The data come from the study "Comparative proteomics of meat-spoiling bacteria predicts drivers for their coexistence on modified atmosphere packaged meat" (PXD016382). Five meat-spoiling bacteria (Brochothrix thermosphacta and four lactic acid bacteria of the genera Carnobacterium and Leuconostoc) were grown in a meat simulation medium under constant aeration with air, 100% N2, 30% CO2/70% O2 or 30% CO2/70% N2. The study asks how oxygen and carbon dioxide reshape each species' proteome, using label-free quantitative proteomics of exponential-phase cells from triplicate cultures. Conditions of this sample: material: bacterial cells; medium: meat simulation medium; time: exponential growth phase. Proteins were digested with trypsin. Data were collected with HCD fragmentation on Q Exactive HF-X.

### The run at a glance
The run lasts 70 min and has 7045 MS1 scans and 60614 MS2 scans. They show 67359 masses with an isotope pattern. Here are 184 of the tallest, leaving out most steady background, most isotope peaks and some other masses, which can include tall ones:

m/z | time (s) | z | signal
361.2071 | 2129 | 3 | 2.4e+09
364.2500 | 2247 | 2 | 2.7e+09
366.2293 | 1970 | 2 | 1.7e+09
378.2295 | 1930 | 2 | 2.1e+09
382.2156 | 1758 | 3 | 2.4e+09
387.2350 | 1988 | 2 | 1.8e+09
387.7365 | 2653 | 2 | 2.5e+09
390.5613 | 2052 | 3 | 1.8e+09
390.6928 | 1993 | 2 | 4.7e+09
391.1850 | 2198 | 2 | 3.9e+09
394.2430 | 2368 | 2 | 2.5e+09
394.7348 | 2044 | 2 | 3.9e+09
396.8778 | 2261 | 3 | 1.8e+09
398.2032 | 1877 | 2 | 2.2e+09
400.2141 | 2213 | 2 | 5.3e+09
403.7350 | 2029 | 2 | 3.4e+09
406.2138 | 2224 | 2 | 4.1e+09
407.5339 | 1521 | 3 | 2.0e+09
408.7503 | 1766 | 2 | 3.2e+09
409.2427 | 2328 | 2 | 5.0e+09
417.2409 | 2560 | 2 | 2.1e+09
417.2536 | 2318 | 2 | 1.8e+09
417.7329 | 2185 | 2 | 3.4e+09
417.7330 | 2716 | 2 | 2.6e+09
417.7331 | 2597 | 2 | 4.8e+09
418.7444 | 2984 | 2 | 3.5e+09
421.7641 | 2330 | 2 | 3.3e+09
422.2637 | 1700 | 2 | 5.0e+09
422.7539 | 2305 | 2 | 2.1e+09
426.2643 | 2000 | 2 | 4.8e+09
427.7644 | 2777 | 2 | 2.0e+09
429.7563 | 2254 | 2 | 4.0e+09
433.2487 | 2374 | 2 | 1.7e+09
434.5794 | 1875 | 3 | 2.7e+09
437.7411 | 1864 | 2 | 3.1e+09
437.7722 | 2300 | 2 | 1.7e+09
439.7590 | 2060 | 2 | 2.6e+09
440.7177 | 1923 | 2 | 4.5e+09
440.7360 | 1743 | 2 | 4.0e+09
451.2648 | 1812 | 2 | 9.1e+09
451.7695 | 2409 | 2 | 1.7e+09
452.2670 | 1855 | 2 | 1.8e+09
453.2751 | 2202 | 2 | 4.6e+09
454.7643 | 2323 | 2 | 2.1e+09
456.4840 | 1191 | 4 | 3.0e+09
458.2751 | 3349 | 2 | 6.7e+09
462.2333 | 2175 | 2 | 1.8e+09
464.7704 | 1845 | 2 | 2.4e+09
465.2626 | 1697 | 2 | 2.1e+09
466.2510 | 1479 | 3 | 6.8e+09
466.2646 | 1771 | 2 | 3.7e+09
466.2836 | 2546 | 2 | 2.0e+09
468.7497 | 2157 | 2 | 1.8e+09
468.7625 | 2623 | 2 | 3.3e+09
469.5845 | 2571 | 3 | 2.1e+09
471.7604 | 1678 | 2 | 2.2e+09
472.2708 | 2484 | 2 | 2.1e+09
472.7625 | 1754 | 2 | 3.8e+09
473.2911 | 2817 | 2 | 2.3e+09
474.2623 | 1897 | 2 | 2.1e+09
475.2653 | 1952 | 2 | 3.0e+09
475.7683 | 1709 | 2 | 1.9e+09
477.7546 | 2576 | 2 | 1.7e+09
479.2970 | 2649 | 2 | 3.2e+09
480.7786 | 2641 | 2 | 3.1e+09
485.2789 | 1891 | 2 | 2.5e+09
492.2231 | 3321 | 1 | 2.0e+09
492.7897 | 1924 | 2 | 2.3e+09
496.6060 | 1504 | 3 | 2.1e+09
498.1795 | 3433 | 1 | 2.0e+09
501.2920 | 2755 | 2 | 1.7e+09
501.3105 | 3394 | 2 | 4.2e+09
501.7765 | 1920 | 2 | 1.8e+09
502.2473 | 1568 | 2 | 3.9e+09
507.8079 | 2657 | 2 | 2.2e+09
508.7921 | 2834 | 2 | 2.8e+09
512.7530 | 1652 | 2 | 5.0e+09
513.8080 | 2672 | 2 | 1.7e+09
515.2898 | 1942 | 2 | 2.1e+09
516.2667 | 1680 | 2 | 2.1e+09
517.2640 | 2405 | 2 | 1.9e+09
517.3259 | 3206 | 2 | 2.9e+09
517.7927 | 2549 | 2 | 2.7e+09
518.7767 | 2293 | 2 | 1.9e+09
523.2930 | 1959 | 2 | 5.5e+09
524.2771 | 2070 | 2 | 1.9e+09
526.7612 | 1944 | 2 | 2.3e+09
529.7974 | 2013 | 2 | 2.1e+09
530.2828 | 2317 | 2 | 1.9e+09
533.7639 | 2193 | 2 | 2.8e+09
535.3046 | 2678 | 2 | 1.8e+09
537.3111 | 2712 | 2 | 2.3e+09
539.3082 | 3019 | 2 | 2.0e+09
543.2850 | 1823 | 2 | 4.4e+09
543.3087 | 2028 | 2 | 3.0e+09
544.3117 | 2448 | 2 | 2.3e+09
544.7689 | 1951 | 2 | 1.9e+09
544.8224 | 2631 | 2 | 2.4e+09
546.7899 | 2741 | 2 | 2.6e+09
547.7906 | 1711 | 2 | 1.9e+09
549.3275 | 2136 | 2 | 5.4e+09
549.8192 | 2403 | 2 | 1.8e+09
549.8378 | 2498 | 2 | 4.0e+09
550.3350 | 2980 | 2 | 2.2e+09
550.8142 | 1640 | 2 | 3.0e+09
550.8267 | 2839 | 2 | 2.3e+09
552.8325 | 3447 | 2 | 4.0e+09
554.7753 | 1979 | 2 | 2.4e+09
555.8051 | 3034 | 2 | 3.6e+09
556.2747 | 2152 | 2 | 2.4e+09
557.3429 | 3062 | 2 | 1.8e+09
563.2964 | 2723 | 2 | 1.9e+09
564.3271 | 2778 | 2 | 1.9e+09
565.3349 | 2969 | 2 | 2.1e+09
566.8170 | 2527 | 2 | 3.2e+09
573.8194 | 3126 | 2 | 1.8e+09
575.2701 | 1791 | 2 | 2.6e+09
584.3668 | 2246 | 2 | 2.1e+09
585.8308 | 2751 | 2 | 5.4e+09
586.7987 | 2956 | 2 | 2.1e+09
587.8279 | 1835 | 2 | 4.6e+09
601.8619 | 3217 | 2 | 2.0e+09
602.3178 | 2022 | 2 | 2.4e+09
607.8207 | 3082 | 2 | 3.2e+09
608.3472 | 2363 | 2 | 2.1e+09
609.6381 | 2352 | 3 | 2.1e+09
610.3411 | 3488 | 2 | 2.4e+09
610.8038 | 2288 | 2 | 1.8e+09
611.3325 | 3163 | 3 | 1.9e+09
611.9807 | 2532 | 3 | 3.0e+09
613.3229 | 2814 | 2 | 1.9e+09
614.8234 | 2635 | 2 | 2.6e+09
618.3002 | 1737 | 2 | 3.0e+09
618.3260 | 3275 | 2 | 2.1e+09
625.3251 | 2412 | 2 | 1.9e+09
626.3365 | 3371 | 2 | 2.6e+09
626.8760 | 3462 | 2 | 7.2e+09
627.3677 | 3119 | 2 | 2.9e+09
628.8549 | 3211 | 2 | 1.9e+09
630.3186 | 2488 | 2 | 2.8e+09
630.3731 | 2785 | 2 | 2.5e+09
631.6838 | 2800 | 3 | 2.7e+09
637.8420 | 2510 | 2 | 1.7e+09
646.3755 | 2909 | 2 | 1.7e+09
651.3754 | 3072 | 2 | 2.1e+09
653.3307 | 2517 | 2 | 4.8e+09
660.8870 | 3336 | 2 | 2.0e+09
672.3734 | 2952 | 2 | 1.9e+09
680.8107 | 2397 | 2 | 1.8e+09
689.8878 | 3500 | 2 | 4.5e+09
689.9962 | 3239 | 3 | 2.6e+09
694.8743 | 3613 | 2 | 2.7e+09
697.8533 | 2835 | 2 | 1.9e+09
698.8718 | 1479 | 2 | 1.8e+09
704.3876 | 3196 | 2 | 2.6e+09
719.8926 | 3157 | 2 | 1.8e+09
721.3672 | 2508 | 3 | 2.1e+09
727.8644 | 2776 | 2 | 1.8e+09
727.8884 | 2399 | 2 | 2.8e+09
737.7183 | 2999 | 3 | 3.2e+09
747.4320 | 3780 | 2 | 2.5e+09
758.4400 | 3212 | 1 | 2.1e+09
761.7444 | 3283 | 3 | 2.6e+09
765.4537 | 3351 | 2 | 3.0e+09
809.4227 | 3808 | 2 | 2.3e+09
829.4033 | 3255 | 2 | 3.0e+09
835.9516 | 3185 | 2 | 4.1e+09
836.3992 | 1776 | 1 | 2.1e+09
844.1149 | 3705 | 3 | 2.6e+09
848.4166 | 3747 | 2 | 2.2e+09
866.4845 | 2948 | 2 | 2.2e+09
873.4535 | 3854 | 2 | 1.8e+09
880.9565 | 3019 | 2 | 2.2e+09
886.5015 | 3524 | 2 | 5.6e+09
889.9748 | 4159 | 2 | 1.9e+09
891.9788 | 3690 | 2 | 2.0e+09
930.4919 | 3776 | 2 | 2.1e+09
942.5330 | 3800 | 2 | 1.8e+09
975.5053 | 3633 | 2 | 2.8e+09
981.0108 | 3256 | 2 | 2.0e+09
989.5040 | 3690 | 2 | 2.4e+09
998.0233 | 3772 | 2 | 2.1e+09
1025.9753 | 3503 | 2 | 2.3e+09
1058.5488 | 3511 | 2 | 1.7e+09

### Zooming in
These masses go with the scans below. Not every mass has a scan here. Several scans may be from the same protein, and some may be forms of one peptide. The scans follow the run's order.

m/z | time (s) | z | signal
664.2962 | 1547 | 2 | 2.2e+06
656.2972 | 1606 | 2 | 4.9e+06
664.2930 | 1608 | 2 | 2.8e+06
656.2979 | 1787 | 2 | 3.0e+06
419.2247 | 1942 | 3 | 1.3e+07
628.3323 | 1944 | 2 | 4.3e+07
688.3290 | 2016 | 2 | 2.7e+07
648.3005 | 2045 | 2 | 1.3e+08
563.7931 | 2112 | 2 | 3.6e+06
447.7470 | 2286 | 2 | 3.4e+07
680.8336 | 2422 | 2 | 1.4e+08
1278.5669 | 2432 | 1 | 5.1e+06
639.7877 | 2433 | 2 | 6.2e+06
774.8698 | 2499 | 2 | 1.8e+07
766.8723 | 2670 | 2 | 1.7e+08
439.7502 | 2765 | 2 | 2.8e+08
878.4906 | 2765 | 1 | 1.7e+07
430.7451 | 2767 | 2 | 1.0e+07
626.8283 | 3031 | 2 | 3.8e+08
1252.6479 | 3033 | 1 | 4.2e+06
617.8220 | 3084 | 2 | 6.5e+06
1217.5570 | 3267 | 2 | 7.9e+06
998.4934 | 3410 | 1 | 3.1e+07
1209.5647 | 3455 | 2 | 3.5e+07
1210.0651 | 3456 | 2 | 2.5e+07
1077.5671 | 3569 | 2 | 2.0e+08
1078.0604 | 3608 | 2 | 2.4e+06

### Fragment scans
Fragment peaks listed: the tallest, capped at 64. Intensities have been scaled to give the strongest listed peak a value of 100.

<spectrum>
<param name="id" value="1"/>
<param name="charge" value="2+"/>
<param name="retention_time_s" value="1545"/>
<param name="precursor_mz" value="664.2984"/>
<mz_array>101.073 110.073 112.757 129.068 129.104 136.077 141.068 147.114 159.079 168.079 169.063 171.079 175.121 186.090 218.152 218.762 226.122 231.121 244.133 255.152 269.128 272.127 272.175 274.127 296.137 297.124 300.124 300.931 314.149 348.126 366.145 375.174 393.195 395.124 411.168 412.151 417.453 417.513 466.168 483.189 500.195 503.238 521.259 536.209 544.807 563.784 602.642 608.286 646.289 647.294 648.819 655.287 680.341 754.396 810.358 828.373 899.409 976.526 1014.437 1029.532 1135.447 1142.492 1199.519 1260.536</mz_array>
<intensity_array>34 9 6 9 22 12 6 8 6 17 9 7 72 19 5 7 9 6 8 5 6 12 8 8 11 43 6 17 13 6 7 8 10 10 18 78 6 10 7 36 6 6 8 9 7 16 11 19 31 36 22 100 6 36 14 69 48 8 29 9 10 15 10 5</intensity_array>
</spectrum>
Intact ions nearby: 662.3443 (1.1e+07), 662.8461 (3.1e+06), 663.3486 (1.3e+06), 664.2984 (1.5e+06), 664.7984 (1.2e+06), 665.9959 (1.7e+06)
Interpretation: QGQDAYGSQW[Dioxidation]R (prob. 0.90)
Identified fragments: 101.073 = a1, 136.077 = immonium Y, 168.079 = b2-H2O, 169.063 = b2-NH3, 175.121 = y1, 186.090 = b2, 296.137 = b3-H2O, 297.124 = b3-NH3, 314.149 = b3, 393.195 = y2, 411.168 = b4-H2O, 412.151 = b4-NH3, 483.189 = b5-NH3, 503.238 = y3-H2O, 521.259 = y3, 608.286 = y4, 647.294 = y5-H2O, 655.287 = prec-H2O++, 810.358 = y6-H2O, 828.373 = y6, 899.409 = y7, 1014.437 = y8, 1135.447 = b10-H2O, 1142.492 = y9, 1199.519 = y10

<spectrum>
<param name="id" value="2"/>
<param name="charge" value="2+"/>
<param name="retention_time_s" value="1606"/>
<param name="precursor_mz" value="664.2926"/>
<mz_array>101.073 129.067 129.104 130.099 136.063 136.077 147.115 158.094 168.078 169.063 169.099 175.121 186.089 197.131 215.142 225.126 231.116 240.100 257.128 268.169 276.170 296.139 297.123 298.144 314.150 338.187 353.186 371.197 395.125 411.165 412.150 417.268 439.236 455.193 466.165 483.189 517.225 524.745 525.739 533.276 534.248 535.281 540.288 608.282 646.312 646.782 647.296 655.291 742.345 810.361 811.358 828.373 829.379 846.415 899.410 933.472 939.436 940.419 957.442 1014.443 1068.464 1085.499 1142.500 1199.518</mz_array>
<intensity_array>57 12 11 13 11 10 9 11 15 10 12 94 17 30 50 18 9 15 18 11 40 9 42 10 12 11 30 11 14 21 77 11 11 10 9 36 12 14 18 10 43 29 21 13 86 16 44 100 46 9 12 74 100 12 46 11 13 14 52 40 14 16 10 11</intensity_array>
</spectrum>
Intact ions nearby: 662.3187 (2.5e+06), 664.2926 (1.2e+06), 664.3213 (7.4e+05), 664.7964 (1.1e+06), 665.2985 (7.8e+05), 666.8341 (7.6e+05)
Same precursor as scan 1. Shared peaks include scan 1's b3, y1, y4, y6, y7, y8, y9 and y10.
Interpretation: QGQDAYGSQW[Dioxidation]R (prob. 0.85)
Identified fragments: 101.073 = a1, 136.077 = immonium Y, 158.094 = a2, 168.078 = b2-H2O, 169.063 = b2-NH3, 175.121 = y1, 186.089 = b2, 296.139 = b3-H2O, 297.123 = b3-NH3, 314.150 = b3, 411.165 = b4-H2O, 412.150 = b4-NH3, 483.189 = b5-NH3, 608.282 = y4, 647.296 = y5-H2O, 655.291 = prec-H2O++, 810.361 = y6-H2O, 828.373 = y6, 899.410 = y7, 1014.443 = y8, 1142.500 = y9, 1199.518 = y10

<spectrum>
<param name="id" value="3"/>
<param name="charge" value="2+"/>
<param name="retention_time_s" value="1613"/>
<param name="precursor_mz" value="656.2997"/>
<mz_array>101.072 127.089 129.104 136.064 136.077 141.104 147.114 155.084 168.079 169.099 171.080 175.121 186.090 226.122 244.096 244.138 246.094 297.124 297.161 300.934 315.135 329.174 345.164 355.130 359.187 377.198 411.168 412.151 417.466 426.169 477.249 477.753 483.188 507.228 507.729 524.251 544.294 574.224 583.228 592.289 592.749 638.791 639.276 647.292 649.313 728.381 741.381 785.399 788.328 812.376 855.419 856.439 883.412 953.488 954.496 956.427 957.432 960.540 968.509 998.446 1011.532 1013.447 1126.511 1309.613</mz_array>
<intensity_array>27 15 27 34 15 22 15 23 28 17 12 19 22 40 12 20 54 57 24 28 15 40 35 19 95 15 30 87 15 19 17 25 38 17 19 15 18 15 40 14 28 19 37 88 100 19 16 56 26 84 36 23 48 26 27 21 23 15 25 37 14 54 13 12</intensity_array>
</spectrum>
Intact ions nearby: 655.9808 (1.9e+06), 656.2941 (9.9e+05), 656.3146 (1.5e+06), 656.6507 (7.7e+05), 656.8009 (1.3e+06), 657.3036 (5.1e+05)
Compared with scan 2, this peptide measures about 15.99 Da lighter. Recurring here: scan 2's b2 and y1. Moved by the same mass: that scan's y4 to 592.289, y6 to 812.376, y7 to 883.412, y8 to 998.446, y9 to 1126.511.
Interpretation: QGQDAYGSQW[Oxidation]R (prob. 0.90)
Identified fragments: 101.072 = a1, 136.077 = immonium Y, 168.079 = b2-H2O, 175.121 = y1, 186.090 = b2, 297.124 = b3-NH3, 315.135 = int QDA, 359.187 = y2-H2O, 377.198 = y2, 411.168 = b4-H2O, 412.151 = b4-NH3, 483.188 = b5-NH3, 592.289 = y4, 647.292 = prec-H2O++, 649.313 = y5, 812.376 = y6, 883.412 = y7, 998.446 = y8, 1126.511 = y9

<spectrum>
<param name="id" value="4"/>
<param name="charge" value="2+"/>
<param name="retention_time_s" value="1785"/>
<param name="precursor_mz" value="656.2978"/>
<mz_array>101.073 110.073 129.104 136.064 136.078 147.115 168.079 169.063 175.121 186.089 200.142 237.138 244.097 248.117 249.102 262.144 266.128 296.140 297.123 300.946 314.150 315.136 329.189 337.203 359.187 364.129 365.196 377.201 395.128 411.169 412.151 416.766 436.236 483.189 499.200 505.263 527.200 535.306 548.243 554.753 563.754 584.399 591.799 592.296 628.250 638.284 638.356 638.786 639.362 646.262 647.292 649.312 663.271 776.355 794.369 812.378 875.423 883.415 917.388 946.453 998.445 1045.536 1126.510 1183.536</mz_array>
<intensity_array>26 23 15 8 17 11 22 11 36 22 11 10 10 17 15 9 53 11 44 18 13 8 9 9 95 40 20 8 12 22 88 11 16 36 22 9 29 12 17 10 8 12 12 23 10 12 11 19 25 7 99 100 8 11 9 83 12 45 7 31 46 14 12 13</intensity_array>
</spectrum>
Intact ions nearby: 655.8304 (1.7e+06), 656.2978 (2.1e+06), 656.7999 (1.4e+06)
Same precursor as scan 3, but 3 min later. Shared peaks include that scan's y1, y2, y4, y5, y6, y7, y8 and y9.
Interpretation: QGQDAYGSQW[Oxidation]R (prob. 0.75)
Identified fragments: 101.073 = a1, 136.078 = immonium Y, 168.079 = b2-H2O, 169.063 = b2-NH3, 175.121 = y1, 186.089 = b2, 244.097 = int QD, 296.140 = b3-H2O, 297.123 = b3-NH3, 314.150 = b3, 315.136 = int QDA, 359.187 = y2-H2O, 377.201 = y2, 411.169 = b4-H2O, 412.151 = b4-NH3, 483.189 = b5-NH3, 505.263 = y3, 554.753 = y9-H2O++, 563.754 = y9++, 592.296 = y4, 646.262 = b6-NH3, 647.292 = prec-H2O++, 649.312 = y5, 794.369 = y6-H2O, 812.378 = y6, 883.415 = y7, 917.388 = b9-H2O, 998.445 = y8, 1126.510 = y9, 1183.536 = y10

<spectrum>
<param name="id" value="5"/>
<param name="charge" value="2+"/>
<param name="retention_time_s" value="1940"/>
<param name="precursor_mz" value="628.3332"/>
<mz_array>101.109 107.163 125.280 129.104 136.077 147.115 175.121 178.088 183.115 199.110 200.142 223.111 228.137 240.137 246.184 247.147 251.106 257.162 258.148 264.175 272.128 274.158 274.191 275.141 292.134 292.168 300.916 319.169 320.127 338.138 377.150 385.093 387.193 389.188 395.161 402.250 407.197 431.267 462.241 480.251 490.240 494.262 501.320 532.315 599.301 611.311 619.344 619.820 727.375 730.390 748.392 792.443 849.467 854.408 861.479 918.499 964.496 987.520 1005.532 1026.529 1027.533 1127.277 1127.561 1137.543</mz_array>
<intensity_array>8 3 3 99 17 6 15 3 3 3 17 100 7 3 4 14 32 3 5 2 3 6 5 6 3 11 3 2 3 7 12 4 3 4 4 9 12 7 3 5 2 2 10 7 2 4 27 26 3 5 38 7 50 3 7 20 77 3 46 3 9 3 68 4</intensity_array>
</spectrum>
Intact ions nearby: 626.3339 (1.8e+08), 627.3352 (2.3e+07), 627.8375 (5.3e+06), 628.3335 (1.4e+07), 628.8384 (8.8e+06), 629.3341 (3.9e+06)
Interpretation: KYN[Deamidated]GYQVQVR (prob. 0.99)
Identified fragments: 101.109 = a1, 136.077 = immonium Y, 175.121 = y1, 257.162 = y2-NH3, 264.175 = a2, 274.158 = b2-H2O, 274.191 = y2, 275.141 = b2-NH3, 292.168 = b2, 389.188 = b3-H2O, 402.250 = y3, 407.197 = b3, 501.320 = y4, 619.820 = prec-NH3++, 792.443 = y6, 849.467 = y7, 854.408 = b7, 964.496 = y8, 1127.561 = y9

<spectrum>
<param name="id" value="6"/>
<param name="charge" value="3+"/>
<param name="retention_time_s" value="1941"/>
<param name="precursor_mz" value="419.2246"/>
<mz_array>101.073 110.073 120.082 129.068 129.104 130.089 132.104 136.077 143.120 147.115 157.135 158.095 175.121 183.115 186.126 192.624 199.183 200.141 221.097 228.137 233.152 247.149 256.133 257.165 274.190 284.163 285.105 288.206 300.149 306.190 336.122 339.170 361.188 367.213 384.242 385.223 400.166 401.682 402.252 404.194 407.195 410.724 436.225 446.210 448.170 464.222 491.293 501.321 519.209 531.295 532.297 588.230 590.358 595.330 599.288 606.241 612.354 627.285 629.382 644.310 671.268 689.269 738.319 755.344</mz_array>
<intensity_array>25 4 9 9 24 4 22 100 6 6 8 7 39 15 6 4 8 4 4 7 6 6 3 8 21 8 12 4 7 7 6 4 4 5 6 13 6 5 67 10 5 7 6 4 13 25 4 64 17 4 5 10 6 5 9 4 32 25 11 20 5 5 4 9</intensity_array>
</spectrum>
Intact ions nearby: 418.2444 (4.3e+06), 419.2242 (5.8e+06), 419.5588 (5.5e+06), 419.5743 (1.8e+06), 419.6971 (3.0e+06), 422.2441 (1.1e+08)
The same neutral mass as scan 5, in a different charge state and at about the same time. Shared peaks include scan 5's b3, y1, y2, y3 and y4.
Interpretation: KYN[Deamidated]GYQVQVR (prob. 0.98)
Identified fragments: 101.073 = immonium Q, 136.077 = immonium Y, 158.095 = y1-NH3, 175.121 = y1, 200.141 = int QV-CO, 221.097 = int GY, 228.137 = int QV, 257.165 = y2-NH3, 274.190 = y2, 336.122 = int YN[Deamidated]G, 384.242 = y3-H2O, 385.223 = y3-NH3, 402.252 = y3, 407.195 = b3, 436.225 = a4, 446.210 = b4-H2O, 464.222 = b4, 501.321 = y4, 599.288 = a5, 612.354 = y5-NH3, 627.285 = b5, 629.382 = y5, 738.319 = b6-NH3, 755.344 = b6

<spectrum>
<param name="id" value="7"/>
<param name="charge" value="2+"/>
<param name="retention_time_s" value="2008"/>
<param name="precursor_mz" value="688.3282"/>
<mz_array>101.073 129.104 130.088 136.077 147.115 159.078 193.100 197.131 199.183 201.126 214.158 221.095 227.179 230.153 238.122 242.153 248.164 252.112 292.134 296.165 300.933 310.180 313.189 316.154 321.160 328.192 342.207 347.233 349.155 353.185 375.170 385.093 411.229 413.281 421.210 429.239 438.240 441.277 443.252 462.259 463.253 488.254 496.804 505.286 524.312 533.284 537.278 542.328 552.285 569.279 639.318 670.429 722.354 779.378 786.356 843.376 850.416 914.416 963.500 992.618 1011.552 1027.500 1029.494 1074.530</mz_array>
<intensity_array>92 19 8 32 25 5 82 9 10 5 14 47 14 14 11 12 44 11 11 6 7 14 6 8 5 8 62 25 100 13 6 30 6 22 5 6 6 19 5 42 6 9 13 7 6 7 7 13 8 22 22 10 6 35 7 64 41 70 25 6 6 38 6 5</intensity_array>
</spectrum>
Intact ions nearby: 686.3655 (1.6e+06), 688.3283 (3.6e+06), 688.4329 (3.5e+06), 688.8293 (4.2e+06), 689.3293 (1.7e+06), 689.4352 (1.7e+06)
Interpretation: GYQLAGM[Oxidation]SNQYK (prob. 0.99)
Identified fragments: 101.073 = immonium Q, 129.104 = y1-H2O, 130.088 = y1-NH3, 136.077 = immonium Y, 147.115 = y1, 193.100 = a2, 214.158 = int QL-CO, 221.095 = b2, 242.153 = int QL, 292.134 = int YQ, 310.180 = y2, 313.189 = int QLA, 321.160 = a3, 349.155 = b3, 421.210 = y3-NH3, 438.240 = y3, 505.286 = a5, 533.284 = b5, 552.285 = y4, 569.279 = y10-H2O++, 639.318 = y5, 722.354 = y6-CH4SO, 779.378 = y7-CH4SO, 786.356 = y6, 843.376 = y7, 850.416 = y8-CH4SO, 914.416 = y8, 963.500 = y9-CH4SO, 1027.500 = y9

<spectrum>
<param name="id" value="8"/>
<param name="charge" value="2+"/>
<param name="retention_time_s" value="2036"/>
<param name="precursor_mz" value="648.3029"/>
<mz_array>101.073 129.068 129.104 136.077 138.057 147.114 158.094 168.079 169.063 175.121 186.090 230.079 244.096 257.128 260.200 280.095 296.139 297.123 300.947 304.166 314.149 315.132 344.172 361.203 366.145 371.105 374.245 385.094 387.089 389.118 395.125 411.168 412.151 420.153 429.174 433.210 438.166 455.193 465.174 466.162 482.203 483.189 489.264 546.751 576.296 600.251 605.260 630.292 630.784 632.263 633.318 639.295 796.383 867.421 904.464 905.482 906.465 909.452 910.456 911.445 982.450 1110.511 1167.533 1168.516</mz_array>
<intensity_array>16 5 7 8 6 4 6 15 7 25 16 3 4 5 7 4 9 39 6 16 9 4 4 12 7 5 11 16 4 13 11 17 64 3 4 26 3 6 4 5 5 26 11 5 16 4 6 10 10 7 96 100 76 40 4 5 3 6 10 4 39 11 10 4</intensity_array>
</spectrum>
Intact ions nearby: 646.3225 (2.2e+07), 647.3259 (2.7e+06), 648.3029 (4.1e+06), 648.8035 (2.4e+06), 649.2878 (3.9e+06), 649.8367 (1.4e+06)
Against scan 3, the neutral mass is about 15.99 Da lighter. Shared peaks include scan 3's b2 and y1. Moved by the same mass: scan 3's y2 to 361.203, y4 to 576.296, y5 to 633.318, y6 to 796.383, y7 to 867.421.
Interpretation: QGQDAYGSQWR (prob. 0.99)
Identified fragments: 101.073 = a1, 136.077 = immonium Y, 158.094 = a2, 168.079 = b2-H2O, 169.063 = b2-NH3, 175.121 = y1, 186.090 = b2, 244.096 = int QD, 296.139 = b3-H2O, 297.123 = b3-NH3, 314.149 = b3, 315.132 = int QDA, 344.172 = y2-NH3, 361.203 = y2, 411.168 = b4-H2O, 412.151 = b4-NH3, 429.174 = b4, 482.203 = b5-H2O, 483.189 = b5-NH3, 489.264 = y3, 546.751 = y9-H2O++, 576.296 = y4, 633.318 = y5, 639.295 = prec-H2O++, 796.383 = y6, 867.421 = y7, 982.450 = y8, 1110.511 = y9, 1167.533 = y10

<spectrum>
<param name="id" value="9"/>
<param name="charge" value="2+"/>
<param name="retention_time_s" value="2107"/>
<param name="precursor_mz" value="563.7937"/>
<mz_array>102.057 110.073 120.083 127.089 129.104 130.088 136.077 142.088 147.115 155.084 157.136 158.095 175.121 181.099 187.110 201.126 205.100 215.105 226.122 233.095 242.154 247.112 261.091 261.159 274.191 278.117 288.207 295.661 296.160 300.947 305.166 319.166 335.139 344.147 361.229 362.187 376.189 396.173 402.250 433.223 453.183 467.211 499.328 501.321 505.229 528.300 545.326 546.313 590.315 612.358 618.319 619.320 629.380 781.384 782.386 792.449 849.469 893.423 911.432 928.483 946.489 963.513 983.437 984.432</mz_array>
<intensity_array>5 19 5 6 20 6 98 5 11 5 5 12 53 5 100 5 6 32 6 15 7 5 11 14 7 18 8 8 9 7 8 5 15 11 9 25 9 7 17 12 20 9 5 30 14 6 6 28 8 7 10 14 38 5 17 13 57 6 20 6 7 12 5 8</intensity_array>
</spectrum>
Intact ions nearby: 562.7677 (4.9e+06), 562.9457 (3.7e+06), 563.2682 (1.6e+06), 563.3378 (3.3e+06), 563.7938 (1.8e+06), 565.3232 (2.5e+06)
Relative to scan 5, this peptide measures about 129.08 Da lighter. The peaks in common include scan 5's y1, y2, y3, y4, y6 and y7. Moved by the same mass: that scan's b3 to 278.117 (b2 here).
Interpretation: YNGYQVQVR (prob. 0.99)
Identified fragments: 136.077 = immonium Y, 158.095 = y1-NH3, 175.121 = y1, 261.091 = b2-NH3, 274.191 = y2, 278.117 = b2, 335.139 = b3, 402.250 = y3, 501.321 = y4, 612.358 = y5-NH3, 629.380 = y5, 792.449 = y6, 849.469 = y7, 946.489 = y8-NH3, 963.513 = y8
Likely co-fragmented peptide: DVEYIEDNK [z=2] - 147.115 = y1, 215.105 = b2, 261.159 = y2, 344.147 = b3, 376.189 = y3, 505.229 = y4, 618.319 = y5, 781.384 = y6

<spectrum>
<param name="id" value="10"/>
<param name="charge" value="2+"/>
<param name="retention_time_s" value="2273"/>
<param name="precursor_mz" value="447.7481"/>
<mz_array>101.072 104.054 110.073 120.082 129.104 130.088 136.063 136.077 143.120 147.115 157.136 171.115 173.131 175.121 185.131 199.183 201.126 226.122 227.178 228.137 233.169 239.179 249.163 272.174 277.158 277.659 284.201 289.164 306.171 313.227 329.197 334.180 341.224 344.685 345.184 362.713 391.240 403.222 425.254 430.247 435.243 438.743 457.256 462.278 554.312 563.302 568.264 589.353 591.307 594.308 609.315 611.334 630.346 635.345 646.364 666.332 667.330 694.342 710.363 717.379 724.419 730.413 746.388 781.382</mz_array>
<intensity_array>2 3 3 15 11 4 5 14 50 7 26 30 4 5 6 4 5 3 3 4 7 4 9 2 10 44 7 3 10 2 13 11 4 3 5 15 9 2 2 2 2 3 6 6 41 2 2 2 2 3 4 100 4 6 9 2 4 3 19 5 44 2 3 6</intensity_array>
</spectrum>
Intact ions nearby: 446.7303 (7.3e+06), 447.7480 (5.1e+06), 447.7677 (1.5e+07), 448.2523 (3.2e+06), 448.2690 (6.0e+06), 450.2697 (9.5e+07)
Interpretation: ALTM[Oxidation]APFK (prob. 0.99)
Identified fragments: 104.054 = immonium M, 120.082 = immonium F, 129.104 = y1-H2O, 130.088 = y1-NH3, 147.115 = y1, 157.136 = a2, 185.131 = b2, 277.158 = y2-NH3, 391.240 = y3, 403.222 = y7-H2O++, 438.743 = prec-H2O++, 462.278 = y4, 609.315 = y5, 646.364 = y6-CH4SO, 710.363 = y6

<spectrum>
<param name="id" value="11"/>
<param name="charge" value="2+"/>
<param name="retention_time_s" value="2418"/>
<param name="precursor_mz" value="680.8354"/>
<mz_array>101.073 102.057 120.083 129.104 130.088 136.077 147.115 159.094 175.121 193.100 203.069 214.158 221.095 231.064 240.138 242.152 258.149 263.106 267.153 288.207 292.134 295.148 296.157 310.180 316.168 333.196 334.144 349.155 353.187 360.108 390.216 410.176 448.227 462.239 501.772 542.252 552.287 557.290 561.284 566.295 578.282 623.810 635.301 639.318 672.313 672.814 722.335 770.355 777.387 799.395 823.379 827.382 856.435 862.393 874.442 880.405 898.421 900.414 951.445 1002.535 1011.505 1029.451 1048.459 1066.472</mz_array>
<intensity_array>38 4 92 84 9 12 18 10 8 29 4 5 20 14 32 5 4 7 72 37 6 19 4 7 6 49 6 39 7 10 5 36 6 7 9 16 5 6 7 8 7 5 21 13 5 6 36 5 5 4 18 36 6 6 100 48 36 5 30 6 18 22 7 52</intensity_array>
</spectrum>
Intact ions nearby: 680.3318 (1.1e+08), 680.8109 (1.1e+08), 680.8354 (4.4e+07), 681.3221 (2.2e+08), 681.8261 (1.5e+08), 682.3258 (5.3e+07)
Interpretation: GYQLAGMSNQYK at M+1 (prob. 0.99)
Identified fragments: 101.073 = immonium Q, 129.104 = y1-H2O, 130.088 = y1-NH3, 136.077 = immonium Y, 147.115 = y1, 193.100 = a2, 221.095 = b2, 242.152 = int LAG, 310.180 = y2, 349.155 = b3, 462.239 = b4, 552.287 = y4, 561.284 = y10-H2O++, 639.318 = y5, 770.355 = y6, 827.382 = y7, 880.405 = y8-H2O, 898.421 = y8, 1011.505 = y9

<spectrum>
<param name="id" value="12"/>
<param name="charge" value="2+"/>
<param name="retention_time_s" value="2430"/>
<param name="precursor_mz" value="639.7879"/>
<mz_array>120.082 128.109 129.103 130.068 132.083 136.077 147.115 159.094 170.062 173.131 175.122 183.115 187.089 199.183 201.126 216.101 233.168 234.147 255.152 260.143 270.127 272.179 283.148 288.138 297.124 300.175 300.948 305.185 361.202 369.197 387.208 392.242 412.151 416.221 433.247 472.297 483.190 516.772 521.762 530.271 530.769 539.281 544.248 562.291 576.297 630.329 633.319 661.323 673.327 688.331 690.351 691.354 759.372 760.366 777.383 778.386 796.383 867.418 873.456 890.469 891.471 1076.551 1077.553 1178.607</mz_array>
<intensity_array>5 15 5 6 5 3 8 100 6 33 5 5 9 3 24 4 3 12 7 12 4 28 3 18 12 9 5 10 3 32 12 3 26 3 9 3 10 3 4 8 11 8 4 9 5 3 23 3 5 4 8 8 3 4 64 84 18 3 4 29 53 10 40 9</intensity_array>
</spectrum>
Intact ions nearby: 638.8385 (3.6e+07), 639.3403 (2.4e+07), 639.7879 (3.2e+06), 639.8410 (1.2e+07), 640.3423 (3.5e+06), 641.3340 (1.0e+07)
Compared with scan 8, this peptide measures about 17.03 Da lighter. Recurring here: scan 8's y1, y2, y4, y5, y6 and y7. Shifted by that mass: scan 8's b3 to 297.124, b4 to 412.151.
Interpretation: [Gln->pyro-Glu]-QGQDAYGSQWR (prob. 0.99)
Identified fragments: 136.077 = immonium Y, 159.094 = immonium W, 175.122 = y1, 297.124 = b3, 361.202 = y2, 412.151 = b4, 483.190 = b5, 576.297 = y4, 633.319 = y5, 796.383 = y6, 867.418 = y7
Likely co-fragmented peptide: VTWLSQEQASK [z=2] - 147.115 = y1, 201.126 = b2, 234.147 = y2, 305.185 = y3, 387.208 = b3, 433.247 = y4, 562.291 = y5, 690.351 = y6, 777.383 = y7, 890.469 = y8, 1076.551 = y9

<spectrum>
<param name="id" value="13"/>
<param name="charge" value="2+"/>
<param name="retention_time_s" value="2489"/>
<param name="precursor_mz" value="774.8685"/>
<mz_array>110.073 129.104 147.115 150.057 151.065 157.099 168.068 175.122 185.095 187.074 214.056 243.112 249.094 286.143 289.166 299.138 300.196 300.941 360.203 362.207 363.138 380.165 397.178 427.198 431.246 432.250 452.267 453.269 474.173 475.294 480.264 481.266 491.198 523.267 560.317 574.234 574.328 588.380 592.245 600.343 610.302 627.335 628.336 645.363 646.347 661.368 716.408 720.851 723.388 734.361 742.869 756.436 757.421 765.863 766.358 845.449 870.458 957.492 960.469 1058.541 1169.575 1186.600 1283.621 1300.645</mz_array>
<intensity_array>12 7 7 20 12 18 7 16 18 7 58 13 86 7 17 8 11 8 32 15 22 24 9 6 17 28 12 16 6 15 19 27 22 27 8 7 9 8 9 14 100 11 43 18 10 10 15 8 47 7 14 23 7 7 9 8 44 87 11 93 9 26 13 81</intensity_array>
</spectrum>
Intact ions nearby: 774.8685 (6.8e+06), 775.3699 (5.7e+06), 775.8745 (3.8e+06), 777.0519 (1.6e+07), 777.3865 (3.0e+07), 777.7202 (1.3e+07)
Interpretation: TM[Oxidation]NQTSFISYANR (prob. 0.99)
Identified fragments: 175.122 = y1, 185.095 = b2-CH4SO, 243.112 = int NQ, 249.094 = b2, 289.166 = y2, 299.138 = b3-CH4SO, 360.203 = y3, 363.138 = b3, 427.198 = b4-CH4SO, 474.173 = b4-NH3, 491.198 = b4, 523.267 = y4, 574.234 = b5-H2O, 592.245 = b5, 610.302 = y5, 723.388 = y6, 742.869 = prec-CH4SO++, 765.863 = prec-H2O++, 766.358 = prec-NH3++, 870.458 = y7, 957.492 = y8, 1058.541 = y9, 1169.575 = y10-NH3, 1186.600 = y10, 1283.621 = y11-NH3, 1300.645 = y11

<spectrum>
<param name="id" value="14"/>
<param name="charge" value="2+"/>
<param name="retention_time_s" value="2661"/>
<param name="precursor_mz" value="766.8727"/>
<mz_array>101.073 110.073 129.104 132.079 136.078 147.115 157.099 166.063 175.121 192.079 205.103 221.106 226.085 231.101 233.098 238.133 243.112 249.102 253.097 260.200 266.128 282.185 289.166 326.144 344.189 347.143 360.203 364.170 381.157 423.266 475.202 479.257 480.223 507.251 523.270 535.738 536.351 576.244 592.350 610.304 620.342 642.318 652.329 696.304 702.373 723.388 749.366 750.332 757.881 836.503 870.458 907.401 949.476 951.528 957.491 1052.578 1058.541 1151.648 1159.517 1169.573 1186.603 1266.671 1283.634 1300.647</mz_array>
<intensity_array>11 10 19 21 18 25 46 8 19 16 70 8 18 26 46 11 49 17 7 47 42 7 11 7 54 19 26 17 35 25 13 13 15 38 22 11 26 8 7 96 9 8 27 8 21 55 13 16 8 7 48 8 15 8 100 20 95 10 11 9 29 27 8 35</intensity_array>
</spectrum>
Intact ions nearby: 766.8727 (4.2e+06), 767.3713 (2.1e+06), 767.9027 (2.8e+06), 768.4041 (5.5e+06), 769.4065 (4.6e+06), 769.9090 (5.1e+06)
Against scan 13, this peptide measures about 15.99 Da lighter. The peaks in common include scan 13's y4, y5, y6, y7, y8, y9, y10 and y11. Shifted by that mass: scan 13's b2 to 233.098, b3 to 347.143, b4 to 475.202.
Interpretation: TMNQTSFISYANR (prob. 0.99)
Identified fragments: 101.073 = immonium Q, 136.078 = immonium Y, 175.121 = y1, 205.103 = a2, 233.098 = b2, 243.112 = int NQ, 289.166 = y2, 347.143 = b3, 360.203 = y3, 475.202 = b4, 523.270 = y4, 610.304 = y5, 642.318 = y11-NH3++, 723.388 = y6, 870.458 = y7, 957.491 = y8, 1058.541 = y9, 1169.573 = y10-NH3, 1186.603 = y10, 1300.647 = y11

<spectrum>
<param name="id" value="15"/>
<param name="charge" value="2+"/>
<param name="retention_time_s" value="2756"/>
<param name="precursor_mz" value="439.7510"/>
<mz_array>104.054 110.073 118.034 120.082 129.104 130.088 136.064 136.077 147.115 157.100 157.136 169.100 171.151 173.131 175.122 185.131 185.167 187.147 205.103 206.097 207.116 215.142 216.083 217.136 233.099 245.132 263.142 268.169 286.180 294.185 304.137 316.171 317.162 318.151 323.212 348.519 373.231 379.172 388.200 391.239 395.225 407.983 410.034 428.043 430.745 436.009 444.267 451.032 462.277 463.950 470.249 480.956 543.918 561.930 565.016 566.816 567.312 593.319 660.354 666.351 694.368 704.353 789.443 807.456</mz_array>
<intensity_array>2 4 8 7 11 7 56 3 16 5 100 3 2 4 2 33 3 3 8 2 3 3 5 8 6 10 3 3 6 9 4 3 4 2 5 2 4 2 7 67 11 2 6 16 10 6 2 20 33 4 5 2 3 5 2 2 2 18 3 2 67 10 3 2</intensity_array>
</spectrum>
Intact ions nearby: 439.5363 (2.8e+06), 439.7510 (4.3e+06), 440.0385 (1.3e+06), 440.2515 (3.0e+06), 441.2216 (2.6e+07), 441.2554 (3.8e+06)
Against scan 10, the neutral mass is about 15.99 Da lighter. The peaks in common include that scan's b2, y1, y3 and y4. Moved by the same mass: that scan's y5 to 593.319, y6 to 694.368.
Interpretation: ALTMAPFK (prob. 0.99)
Identified fragments: 104.054 = immonium M, 120.082 = immonium F, 129.104 = y1-H2O, 130.088 = y1-NH3, 147.115 = y1, 157.136 = a2, 169.100 = int AP, 185.131 = b2, 187.147 = int LT-CO, 205.103 = int TM-CO, 215.142 = int LT, 217.136 = int PF-CO, 233.099 = int TM, 245.132 = int PF, 268.169 = b3-H2O, 286.180 = b3, 294.185 = y2, 304.137 = int TMA, 316.171 = int APF, 373.231 = y3-H2O, 391.239 = y3, 395.225 = y7-H2O++, 430.745 = prec-H2O++, 444.267 = y4-H2O, 462.277 = y4, 470.249 = b5-H2O, 593.319 = y5, 694.368 = y6, 789.443 = y7-H2O, 807.456 = y7

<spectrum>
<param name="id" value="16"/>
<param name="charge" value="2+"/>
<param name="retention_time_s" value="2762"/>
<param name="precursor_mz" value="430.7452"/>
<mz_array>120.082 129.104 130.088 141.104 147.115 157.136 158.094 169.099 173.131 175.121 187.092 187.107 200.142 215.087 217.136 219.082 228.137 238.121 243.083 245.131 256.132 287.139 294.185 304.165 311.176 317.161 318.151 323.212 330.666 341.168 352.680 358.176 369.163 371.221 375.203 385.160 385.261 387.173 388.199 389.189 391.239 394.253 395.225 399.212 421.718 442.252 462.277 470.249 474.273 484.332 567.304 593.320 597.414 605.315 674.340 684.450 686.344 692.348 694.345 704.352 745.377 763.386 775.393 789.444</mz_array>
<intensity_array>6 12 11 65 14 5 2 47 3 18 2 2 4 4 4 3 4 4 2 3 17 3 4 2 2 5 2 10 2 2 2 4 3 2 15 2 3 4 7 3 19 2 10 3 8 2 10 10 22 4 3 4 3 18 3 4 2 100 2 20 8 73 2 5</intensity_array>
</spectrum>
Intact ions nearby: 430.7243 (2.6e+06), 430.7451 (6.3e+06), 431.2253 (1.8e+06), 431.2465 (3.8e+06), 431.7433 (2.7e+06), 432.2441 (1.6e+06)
Compared with scan 15, this peptide measures about 18.01 Da lighter. Shared peaks include that scan's y1, y2, y3, y4 and y5. Shifted by that mass: scan 15's y7 to 789.444.
Interpretation: ALT[Dehydrated]MAPFK (prob. 0.90)
Identified fragments: 120.082 = immonium F, 129.104 = y1-H2O, 130.088 = y1-NH3, 147.115 = y1, 157.136 = a2, 294.185 = y2, 391.239 = y3, 395.225 = y7++, 399.212 = b4, 442.252 = a5, 462.277 = y4, 470.249 = b5, 567.304 = b6, 593.320 = y5, 789.444 = y7

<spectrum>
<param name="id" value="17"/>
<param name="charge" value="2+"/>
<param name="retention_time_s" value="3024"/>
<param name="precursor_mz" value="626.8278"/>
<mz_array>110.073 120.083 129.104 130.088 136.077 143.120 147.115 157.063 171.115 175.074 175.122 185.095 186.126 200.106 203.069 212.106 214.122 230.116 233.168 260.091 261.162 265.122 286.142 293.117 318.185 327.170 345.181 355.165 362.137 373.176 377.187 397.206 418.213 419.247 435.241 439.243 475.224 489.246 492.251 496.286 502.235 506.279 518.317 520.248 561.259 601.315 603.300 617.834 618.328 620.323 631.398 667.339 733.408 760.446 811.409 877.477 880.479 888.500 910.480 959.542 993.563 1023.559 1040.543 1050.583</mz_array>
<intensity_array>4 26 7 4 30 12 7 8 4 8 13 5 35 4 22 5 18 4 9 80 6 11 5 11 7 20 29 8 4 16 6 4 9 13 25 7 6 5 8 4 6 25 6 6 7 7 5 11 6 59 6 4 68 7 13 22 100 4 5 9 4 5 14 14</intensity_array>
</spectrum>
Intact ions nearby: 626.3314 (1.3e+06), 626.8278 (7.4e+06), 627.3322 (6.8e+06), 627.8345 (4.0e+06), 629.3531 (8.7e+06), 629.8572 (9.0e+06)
Interpretation: SDGLFLNAPYR (prob. 0.99)
Identified fragments: 120.083 = immonium F, 136.077 = immonium Y, 143.120 = int GL-CO, 171.115 = int GL, 175.074 = a2, 175.122 = y1, 203.069 = b2, 233.168 = int LF-CO, 260.091 = b3, 261.162 = int LF, 286.142 = int DGL, 318.185 = int GLF, 345.181 = a4, 355.165 = b4-H2O, 373.176 = b4, 418.213 = y3-NH3, 435.241 = y3, 492.251 = a5, 502.235 = b5-H2O, 506.279 = y4, 520.248 = b5, 603.300 = y5-NH3, 620.323 = y5, 733.408 = y6, 880.479 = y7, 993.563 = y8, 1050.583 = y9

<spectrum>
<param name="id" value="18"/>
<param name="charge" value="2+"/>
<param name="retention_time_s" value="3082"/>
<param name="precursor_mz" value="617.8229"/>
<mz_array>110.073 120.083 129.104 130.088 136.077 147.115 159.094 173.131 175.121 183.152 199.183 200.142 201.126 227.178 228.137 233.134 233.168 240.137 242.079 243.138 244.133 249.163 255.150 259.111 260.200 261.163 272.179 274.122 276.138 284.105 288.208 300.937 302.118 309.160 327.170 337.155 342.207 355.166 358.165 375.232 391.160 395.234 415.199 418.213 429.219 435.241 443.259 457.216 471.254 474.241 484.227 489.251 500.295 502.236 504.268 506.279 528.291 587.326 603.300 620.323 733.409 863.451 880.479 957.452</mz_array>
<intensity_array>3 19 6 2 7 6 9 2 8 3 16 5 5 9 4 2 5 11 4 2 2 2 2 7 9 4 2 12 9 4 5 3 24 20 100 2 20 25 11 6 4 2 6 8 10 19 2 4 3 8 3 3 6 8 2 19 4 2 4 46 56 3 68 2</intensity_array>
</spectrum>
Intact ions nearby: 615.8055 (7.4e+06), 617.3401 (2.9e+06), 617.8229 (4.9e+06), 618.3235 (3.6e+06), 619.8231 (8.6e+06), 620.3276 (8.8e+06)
Compared with scan 17, this peptide measures about 18.01 Da lighter. Recurring here: scan 17's y1, y3, y4, y5, y6 and y7. Moved by the same mass: that scan's b3 to 242.079, b4 to 355.166, b5 to 502.236.
Interpretation: SD[Dehydrated]GLFLNAPYR (prob. 0.55); S[Dehydrated]DGLFLNAPYR (prob. 0.30)
Identified fragments for the first candidate: 120.083 = immonium F, 136.077 = immonium Y, 175.121 = y1, 200.142 = int LN-CO, 228.137 = int LN, 233.168 = int LF-CO, 242.079 = b3, 261.163 = int LF, 327.170 = a4, 337.155 = b4-H2O, 355.166 = b4, 418.213 = y3-NH3, 435.241 = y3, 474.241 = a5, 484.227 = b5-H2O, 489.251 = y4-NH3, 502.236 = b5, 506.279 = y4, 603.300 = y5-NH3, 620.323 = y5, 733.409 = y6, 863.451 = y7-NH3, 880.479 = y7

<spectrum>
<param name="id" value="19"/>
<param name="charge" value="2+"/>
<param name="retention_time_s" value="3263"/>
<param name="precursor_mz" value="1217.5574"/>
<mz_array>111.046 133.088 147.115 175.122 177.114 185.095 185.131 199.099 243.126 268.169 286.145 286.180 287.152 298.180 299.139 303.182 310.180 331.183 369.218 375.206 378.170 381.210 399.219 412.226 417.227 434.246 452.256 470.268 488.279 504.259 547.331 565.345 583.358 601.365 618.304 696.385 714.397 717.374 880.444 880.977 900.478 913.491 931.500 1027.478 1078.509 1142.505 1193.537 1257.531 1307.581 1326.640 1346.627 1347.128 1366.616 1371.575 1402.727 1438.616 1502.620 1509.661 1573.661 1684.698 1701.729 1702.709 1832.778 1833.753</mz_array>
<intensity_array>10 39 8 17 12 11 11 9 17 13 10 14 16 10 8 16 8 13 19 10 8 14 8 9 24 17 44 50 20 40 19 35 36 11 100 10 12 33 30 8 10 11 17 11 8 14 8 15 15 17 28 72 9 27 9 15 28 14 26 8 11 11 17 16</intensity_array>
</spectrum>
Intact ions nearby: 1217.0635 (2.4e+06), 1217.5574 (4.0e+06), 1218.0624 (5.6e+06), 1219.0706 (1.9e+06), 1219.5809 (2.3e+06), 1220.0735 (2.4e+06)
Interpretation: ALTTTIMQAMNDDM[Oxidation]YVNSNQR at M+1 (prob. 0.98)
Identified fragments: 175.122 = y1, 185.131 = b2, 268.169 = b3-H2O, 286.180 = b3, 303.182 = y2, 369.218 = b4-H2O, 417.227 = y3, 470.268 = b5-H2O, 488.279 = b5, 504.259 = y4, 583.358 = b6-H2O, 601.365 = b6, 618.304 = y5, 714.397 = b7-H2O, 717.374 = y6, 880.444 = y7, 913.491 = b9-H2O, 931.500 = b9, 1027.478 = y8, 1078.509 = y9-CH4SO, 1142.505 = y9, 1193.537 = y10-CH4SO, 1257.531 = y10, 1307.581 = y11-CH4SO, 1371.575 = y11, 1438.616 = y12-CH4SO, 1502.620 = y12, 1509.661 = y13-CH4SO, 1573.661 = y13, 1684.698 = y14-NH3, 1701.729 = y14, 1832.778 = y15

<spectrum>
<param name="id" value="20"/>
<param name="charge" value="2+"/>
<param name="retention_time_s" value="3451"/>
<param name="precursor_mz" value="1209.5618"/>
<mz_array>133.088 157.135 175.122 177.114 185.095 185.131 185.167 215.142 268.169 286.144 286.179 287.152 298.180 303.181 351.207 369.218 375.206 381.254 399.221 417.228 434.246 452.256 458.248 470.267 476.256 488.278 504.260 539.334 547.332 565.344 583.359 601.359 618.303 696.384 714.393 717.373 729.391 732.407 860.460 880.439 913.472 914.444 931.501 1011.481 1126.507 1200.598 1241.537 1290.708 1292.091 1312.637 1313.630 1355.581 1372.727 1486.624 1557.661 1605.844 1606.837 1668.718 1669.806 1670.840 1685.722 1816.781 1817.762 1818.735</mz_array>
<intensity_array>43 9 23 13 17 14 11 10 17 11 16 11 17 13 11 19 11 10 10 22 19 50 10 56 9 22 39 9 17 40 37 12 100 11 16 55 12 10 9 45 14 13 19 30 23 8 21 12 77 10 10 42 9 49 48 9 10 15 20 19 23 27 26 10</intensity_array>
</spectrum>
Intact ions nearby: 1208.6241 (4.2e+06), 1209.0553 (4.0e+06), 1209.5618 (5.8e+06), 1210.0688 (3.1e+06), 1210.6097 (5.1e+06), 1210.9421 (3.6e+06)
Interpretation: ALTTTIMQAMNDDMYVNSNQR at M+1 (prob. 0.99)
Identified fragments: 157.135 = a2, 175.122 = y1, 185.131 = b2, 215.142 = int LT, 268.169 = b3-H2O, 286.179 = b3, 303.181 = y2, 369.218 = b4-H2O, 417.228 = y3, 470.267 = b5-H2O, 488.278 = b5, 504.260 = y4, 601.359 = b6, 618.303 = y5, 714.393 = b7-H2O, 717.373 = y6, 732.407 = b7, 860.460 = b8, 880.439 = y7, 931.501 = b9, 1011.481 = y8, 1126.507 = y9, 1241.537 = y10, 1355.581 = y11, 1486.624 = y12, 1557.661 = y13, 1685.722 = y14

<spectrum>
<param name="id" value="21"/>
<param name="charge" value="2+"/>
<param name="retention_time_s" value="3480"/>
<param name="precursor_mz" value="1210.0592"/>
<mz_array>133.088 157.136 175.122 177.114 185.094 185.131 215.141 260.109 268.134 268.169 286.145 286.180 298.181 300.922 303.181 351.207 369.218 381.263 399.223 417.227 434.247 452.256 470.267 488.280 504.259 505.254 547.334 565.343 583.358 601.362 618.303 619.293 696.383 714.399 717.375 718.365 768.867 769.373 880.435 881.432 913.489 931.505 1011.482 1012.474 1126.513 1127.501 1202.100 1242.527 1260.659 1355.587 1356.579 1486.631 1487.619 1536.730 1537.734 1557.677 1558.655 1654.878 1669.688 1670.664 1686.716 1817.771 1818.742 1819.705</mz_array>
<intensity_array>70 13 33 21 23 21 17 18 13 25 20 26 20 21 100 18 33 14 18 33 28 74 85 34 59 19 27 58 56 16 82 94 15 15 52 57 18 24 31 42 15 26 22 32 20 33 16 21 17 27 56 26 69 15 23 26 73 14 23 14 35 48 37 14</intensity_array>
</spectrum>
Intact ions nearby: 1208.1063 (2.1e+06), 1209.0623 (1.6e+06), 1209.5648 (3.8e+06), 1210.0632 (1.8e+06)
Interpretation: ALTTTIMQAMNDDMYVN[Deamidated]SNQR at M+1 (prob. 0.70); ALTTTIMQAMN[Deamidated]DDMYVNSNQR at M+1 (prob. 0.20)
Identified fragments for the first candidate: 157.136 = a2, 175.122 = y1, 185.131 = b2, 268.169 = b3-H2O, 286.180 = b3, 303.181 = y2, 369.218 = b4-H2O, 417.227 = y3, 470.267 = b5-H2O, 488.280 = b5, 504.259 = y4, 583.358 = b6-H2O, 601.362 = b6, 619.293 = y5, 714.399 = b7-H2O, 718.365 = y6, 881.432 = y7, 913.489 = b9-H2O, 931.505 = b9, 1012.474 = y8, 1127.501 = y9, 1242.527 = y10, 1356.579 = y11, 1487.619 = y12, 1558.655 = y13, 1669.688 = y14-NH3, 1686.716 = y14, 1817.771 = y15

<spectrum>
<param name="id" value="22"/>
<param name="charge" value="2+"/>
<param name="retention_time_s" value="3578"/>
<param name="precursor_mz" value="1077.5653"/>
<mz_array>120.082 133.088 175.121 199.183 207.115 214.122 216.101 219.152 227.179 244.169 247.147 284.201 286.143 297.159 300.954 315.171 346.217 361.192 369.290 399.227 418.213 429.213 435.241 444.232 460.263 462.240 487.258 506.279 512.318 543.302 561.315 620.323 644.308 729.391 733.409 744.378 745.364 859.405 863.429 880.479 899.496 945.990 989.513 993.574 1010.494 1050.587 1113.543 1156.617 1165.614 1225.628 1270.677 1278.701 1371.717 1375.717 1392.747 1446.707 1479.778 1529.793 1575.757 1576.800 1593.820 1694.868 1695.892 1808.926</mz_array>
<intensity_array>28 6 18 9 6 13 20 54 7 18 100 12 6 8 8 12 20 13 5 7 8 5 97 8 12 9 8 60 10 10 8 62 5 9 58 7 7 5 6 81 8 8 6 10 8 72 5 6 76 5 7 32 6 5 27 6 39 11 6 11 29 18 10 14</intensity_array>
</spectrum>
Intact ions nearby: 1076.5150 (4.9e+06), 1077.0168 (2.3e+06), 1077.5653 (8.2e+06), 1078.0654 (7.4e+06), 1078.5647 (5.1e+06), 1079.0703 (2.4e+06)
Interpretation: VFVNTNSNLDGLFLNAPYR (prob. 0.99)
Identified fragments: 120.082 = immonium F, 175.121 = y1, 214.122 = int VN, 216.101 = int NT, 219.152 = a2, 247.147 = b2, 286.143 = int LDG, 297.159 = int VNT-H2O, 315.171 = int VNT, 346.217 = b3, 361.192 = int FVN, 399.227 = int LDGL, 418.213 = y3-NH3, 429.213 = int VNTN, 435.241 = y3, 460.263 = b4, 462.240 = int FVNT, 506.279 = y4, 543.302 = b5-H2O, 561.315 = b5, 620.323 = y5, 733.409 = y6, 744.378 = b7-H2O, 745.364 = b7-NH3, 859.405 = b8-NH3, 880.479 = y7, 945.990 = y17-NH3++, 989.513 = b9, 1050.587 = y9, 1165.614 = y10, 1278.701 = y11, 1375.717 = y12-NH3, 1392.747 = y12, 1479.778 = y13, 1576.800 = y14-NH3, 1593.820 = y14, 1694.868 = y15, 1808.926 = y16

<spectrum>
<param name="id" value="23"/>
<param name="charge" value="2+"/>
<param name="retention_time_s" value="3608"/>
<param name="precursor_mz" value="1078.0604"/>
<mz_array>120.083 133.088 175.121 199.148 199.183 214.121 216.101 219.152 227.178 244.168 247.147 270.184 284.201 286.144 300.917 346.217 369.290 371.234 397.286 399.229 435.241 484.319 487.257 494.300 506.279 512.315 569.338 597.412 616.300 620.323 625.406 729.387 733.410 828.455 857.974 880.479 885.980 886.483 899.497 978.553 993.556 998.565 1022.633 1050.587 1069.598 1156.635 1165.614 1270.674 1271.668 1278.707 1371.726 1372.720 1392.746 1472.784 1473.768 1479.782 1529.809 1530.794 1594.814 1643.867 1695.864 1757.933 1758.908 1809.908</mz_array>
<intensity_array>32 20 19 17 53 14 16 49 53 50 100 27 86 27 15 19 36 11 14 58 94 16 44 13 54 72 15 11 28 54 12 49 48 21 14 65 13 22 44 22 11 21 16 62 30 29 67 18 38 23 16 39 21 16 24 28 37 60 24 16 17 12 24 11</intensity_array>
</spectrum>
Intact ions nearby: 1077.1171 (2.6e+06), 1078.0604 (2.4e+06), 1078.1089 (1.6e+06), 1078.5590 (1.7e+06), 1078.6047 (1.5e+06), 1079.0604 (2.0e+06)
Compared with scan 22, the neutral mass is about 0.99 Da heavier. Recurring here: that scan's y5, y6, y7, y9, y10, y11, y12 and y13. Shifted by that mass: that scan's y14 to 1594.814, y15 to 1695.864, y16 to 1809.908.
Interpretation: VFVNTN[Deamidated]SNLDGLFLNAPYR (prob. 0.98)
Identified fragments: 120.083 = immonium F, 175.121 = y1, 219.152 = a2, 247.147 = b2, 286.144 = int LDG, 346.217 = b3, 399.229 = int LDGL, 435.241 = y3, 506.279 = y4, 620.323 = y5, 733.410 = y6, 880.479 = y7, 993.556 = y8, 1050.587 = y9, 1165.614 = y10, 1278.707 = y11, 1392.746 = y12, 1479.782 = y13, 1594.814 = y14, 1695.864 = y15, 1809.908 = y16

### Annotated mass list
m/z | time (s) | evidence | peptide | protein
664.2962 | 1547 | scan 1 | QGQDAYGSQW[Dioxidation]R | dextransucrase (A0ABS7V231)
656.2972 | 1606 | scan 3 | QGQDAYGSQW[Oxidation]R | dextransucrase (A0ABS7V231)
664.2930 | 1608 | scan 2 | QGQDAYGSQW[Dioxidation]R | dextransucrase (A0ABS7V231)
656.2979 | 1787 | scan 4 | QGQDAYGSQW[Oxidation]R (uncertain) | dextransucrase (A0ABS7V231), if the peptide is right
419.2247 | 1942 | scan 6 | KYN[Deamidated]GYQVQVR | dextransucrase (A0ABS7V231)
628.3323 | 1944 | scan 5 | KYN[Deamidated]GYQVQVR | dextransucrase (A0ABS7V231)
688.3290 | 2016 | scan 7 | GYQLAGM[Oxidation]SNQYK | dextransucrase (A0ABS7V231)
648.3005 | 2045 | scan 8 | QGQDAYGSQWR | dextransucrase (A0ABS7V231)
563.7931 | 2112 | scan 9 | YNGYQVQVR | dextransucrase (A0ABS7V231)
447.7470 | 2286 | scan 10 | ALTM[Oxidation]APFK | dextransucrase (A0ABS7V231)
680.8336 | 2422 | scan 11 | GYQLAGMSNQYK at M+1 | dextransucrase (A0ABS7V231)
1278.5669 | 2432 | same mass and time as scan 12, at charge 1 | [Gln->pyro-Glu]-QGQDAYGSQWR | dextransucrase (A0ABS7V231)
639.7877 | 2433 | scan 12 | [Gln->pyro-Glu]-QGQDAYGSQWR | dextransucrase (A0ABS7V231)
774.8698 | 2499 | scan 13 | TM[Oxidation]NQTSFISYANR | dextransucrase (A0ABS7V231)
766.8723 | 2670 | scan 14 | TMNQTSFISYANR | dextransucrase (A0ABS7V231)
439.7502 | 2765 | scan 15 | ALTMAPFK | dextransucrase (A0ABS7V231)
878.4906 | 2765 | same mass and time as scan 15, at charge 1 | ALTMAPFK | dextransucrase (A0ABS7V231)
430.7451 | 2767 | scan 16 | ALT[Dehydrated]MAPFK | dextransucrase (A0ABS7V231)
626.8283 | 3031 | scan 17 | SDGLFLNAPYR | dextransucrase (A0ABS7V231)
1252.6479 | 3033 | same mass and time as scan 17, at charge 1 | SDGLFLNAPYR | dextransucrase (A0ABS7V231)
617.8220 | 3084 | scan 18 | SD[Dehydrated]GLFLNAPYR (site uncertain) | dextransucrase (A0ABS7V231)
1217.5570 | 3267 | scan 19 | ALTTTIMQAMNDDM[Oxidation]YVNSNQR at M+1 | dextransucrase (A0ABS7V231)
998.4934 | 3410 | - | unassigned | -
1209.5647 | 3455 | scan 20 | ALTTTIMQAMNDDMYVNSNQR at M+1 | dextransucrase (A0ABS7V231)
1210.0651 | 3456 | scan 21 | ALTTTIMQAMNDDMYVN[Deamidated]SNQR at M+1 (uncertain) | dextransucrase (A0ABS7V231)
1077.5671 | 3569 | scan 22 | VFVNTNSNLDGLFLNAPYR | dextransucrase (A0ABS7V231)
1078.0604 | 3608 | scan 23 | VFVNTN[Deamidated]SNLDGLFLNAPYR | dextransucrase (A0ABS7V231)

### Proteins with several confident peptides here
- Scans 1, 2, 3, 5, 6, 7, 8, 9, 10, 11, 12, 13, 14, 15, 16, 17, 18, 19, 20, 21, 22 and 23: 9 peptides of dextransucrase (KIJ07_01180, A0ABS7V231). These scans cover residues 1358-1367, 1394-1414, 1428-1439, 1485-1503, 1572-1582, 1605-1615 and 1630-1650 of its 1870 residues. Scan 4 may belong here too.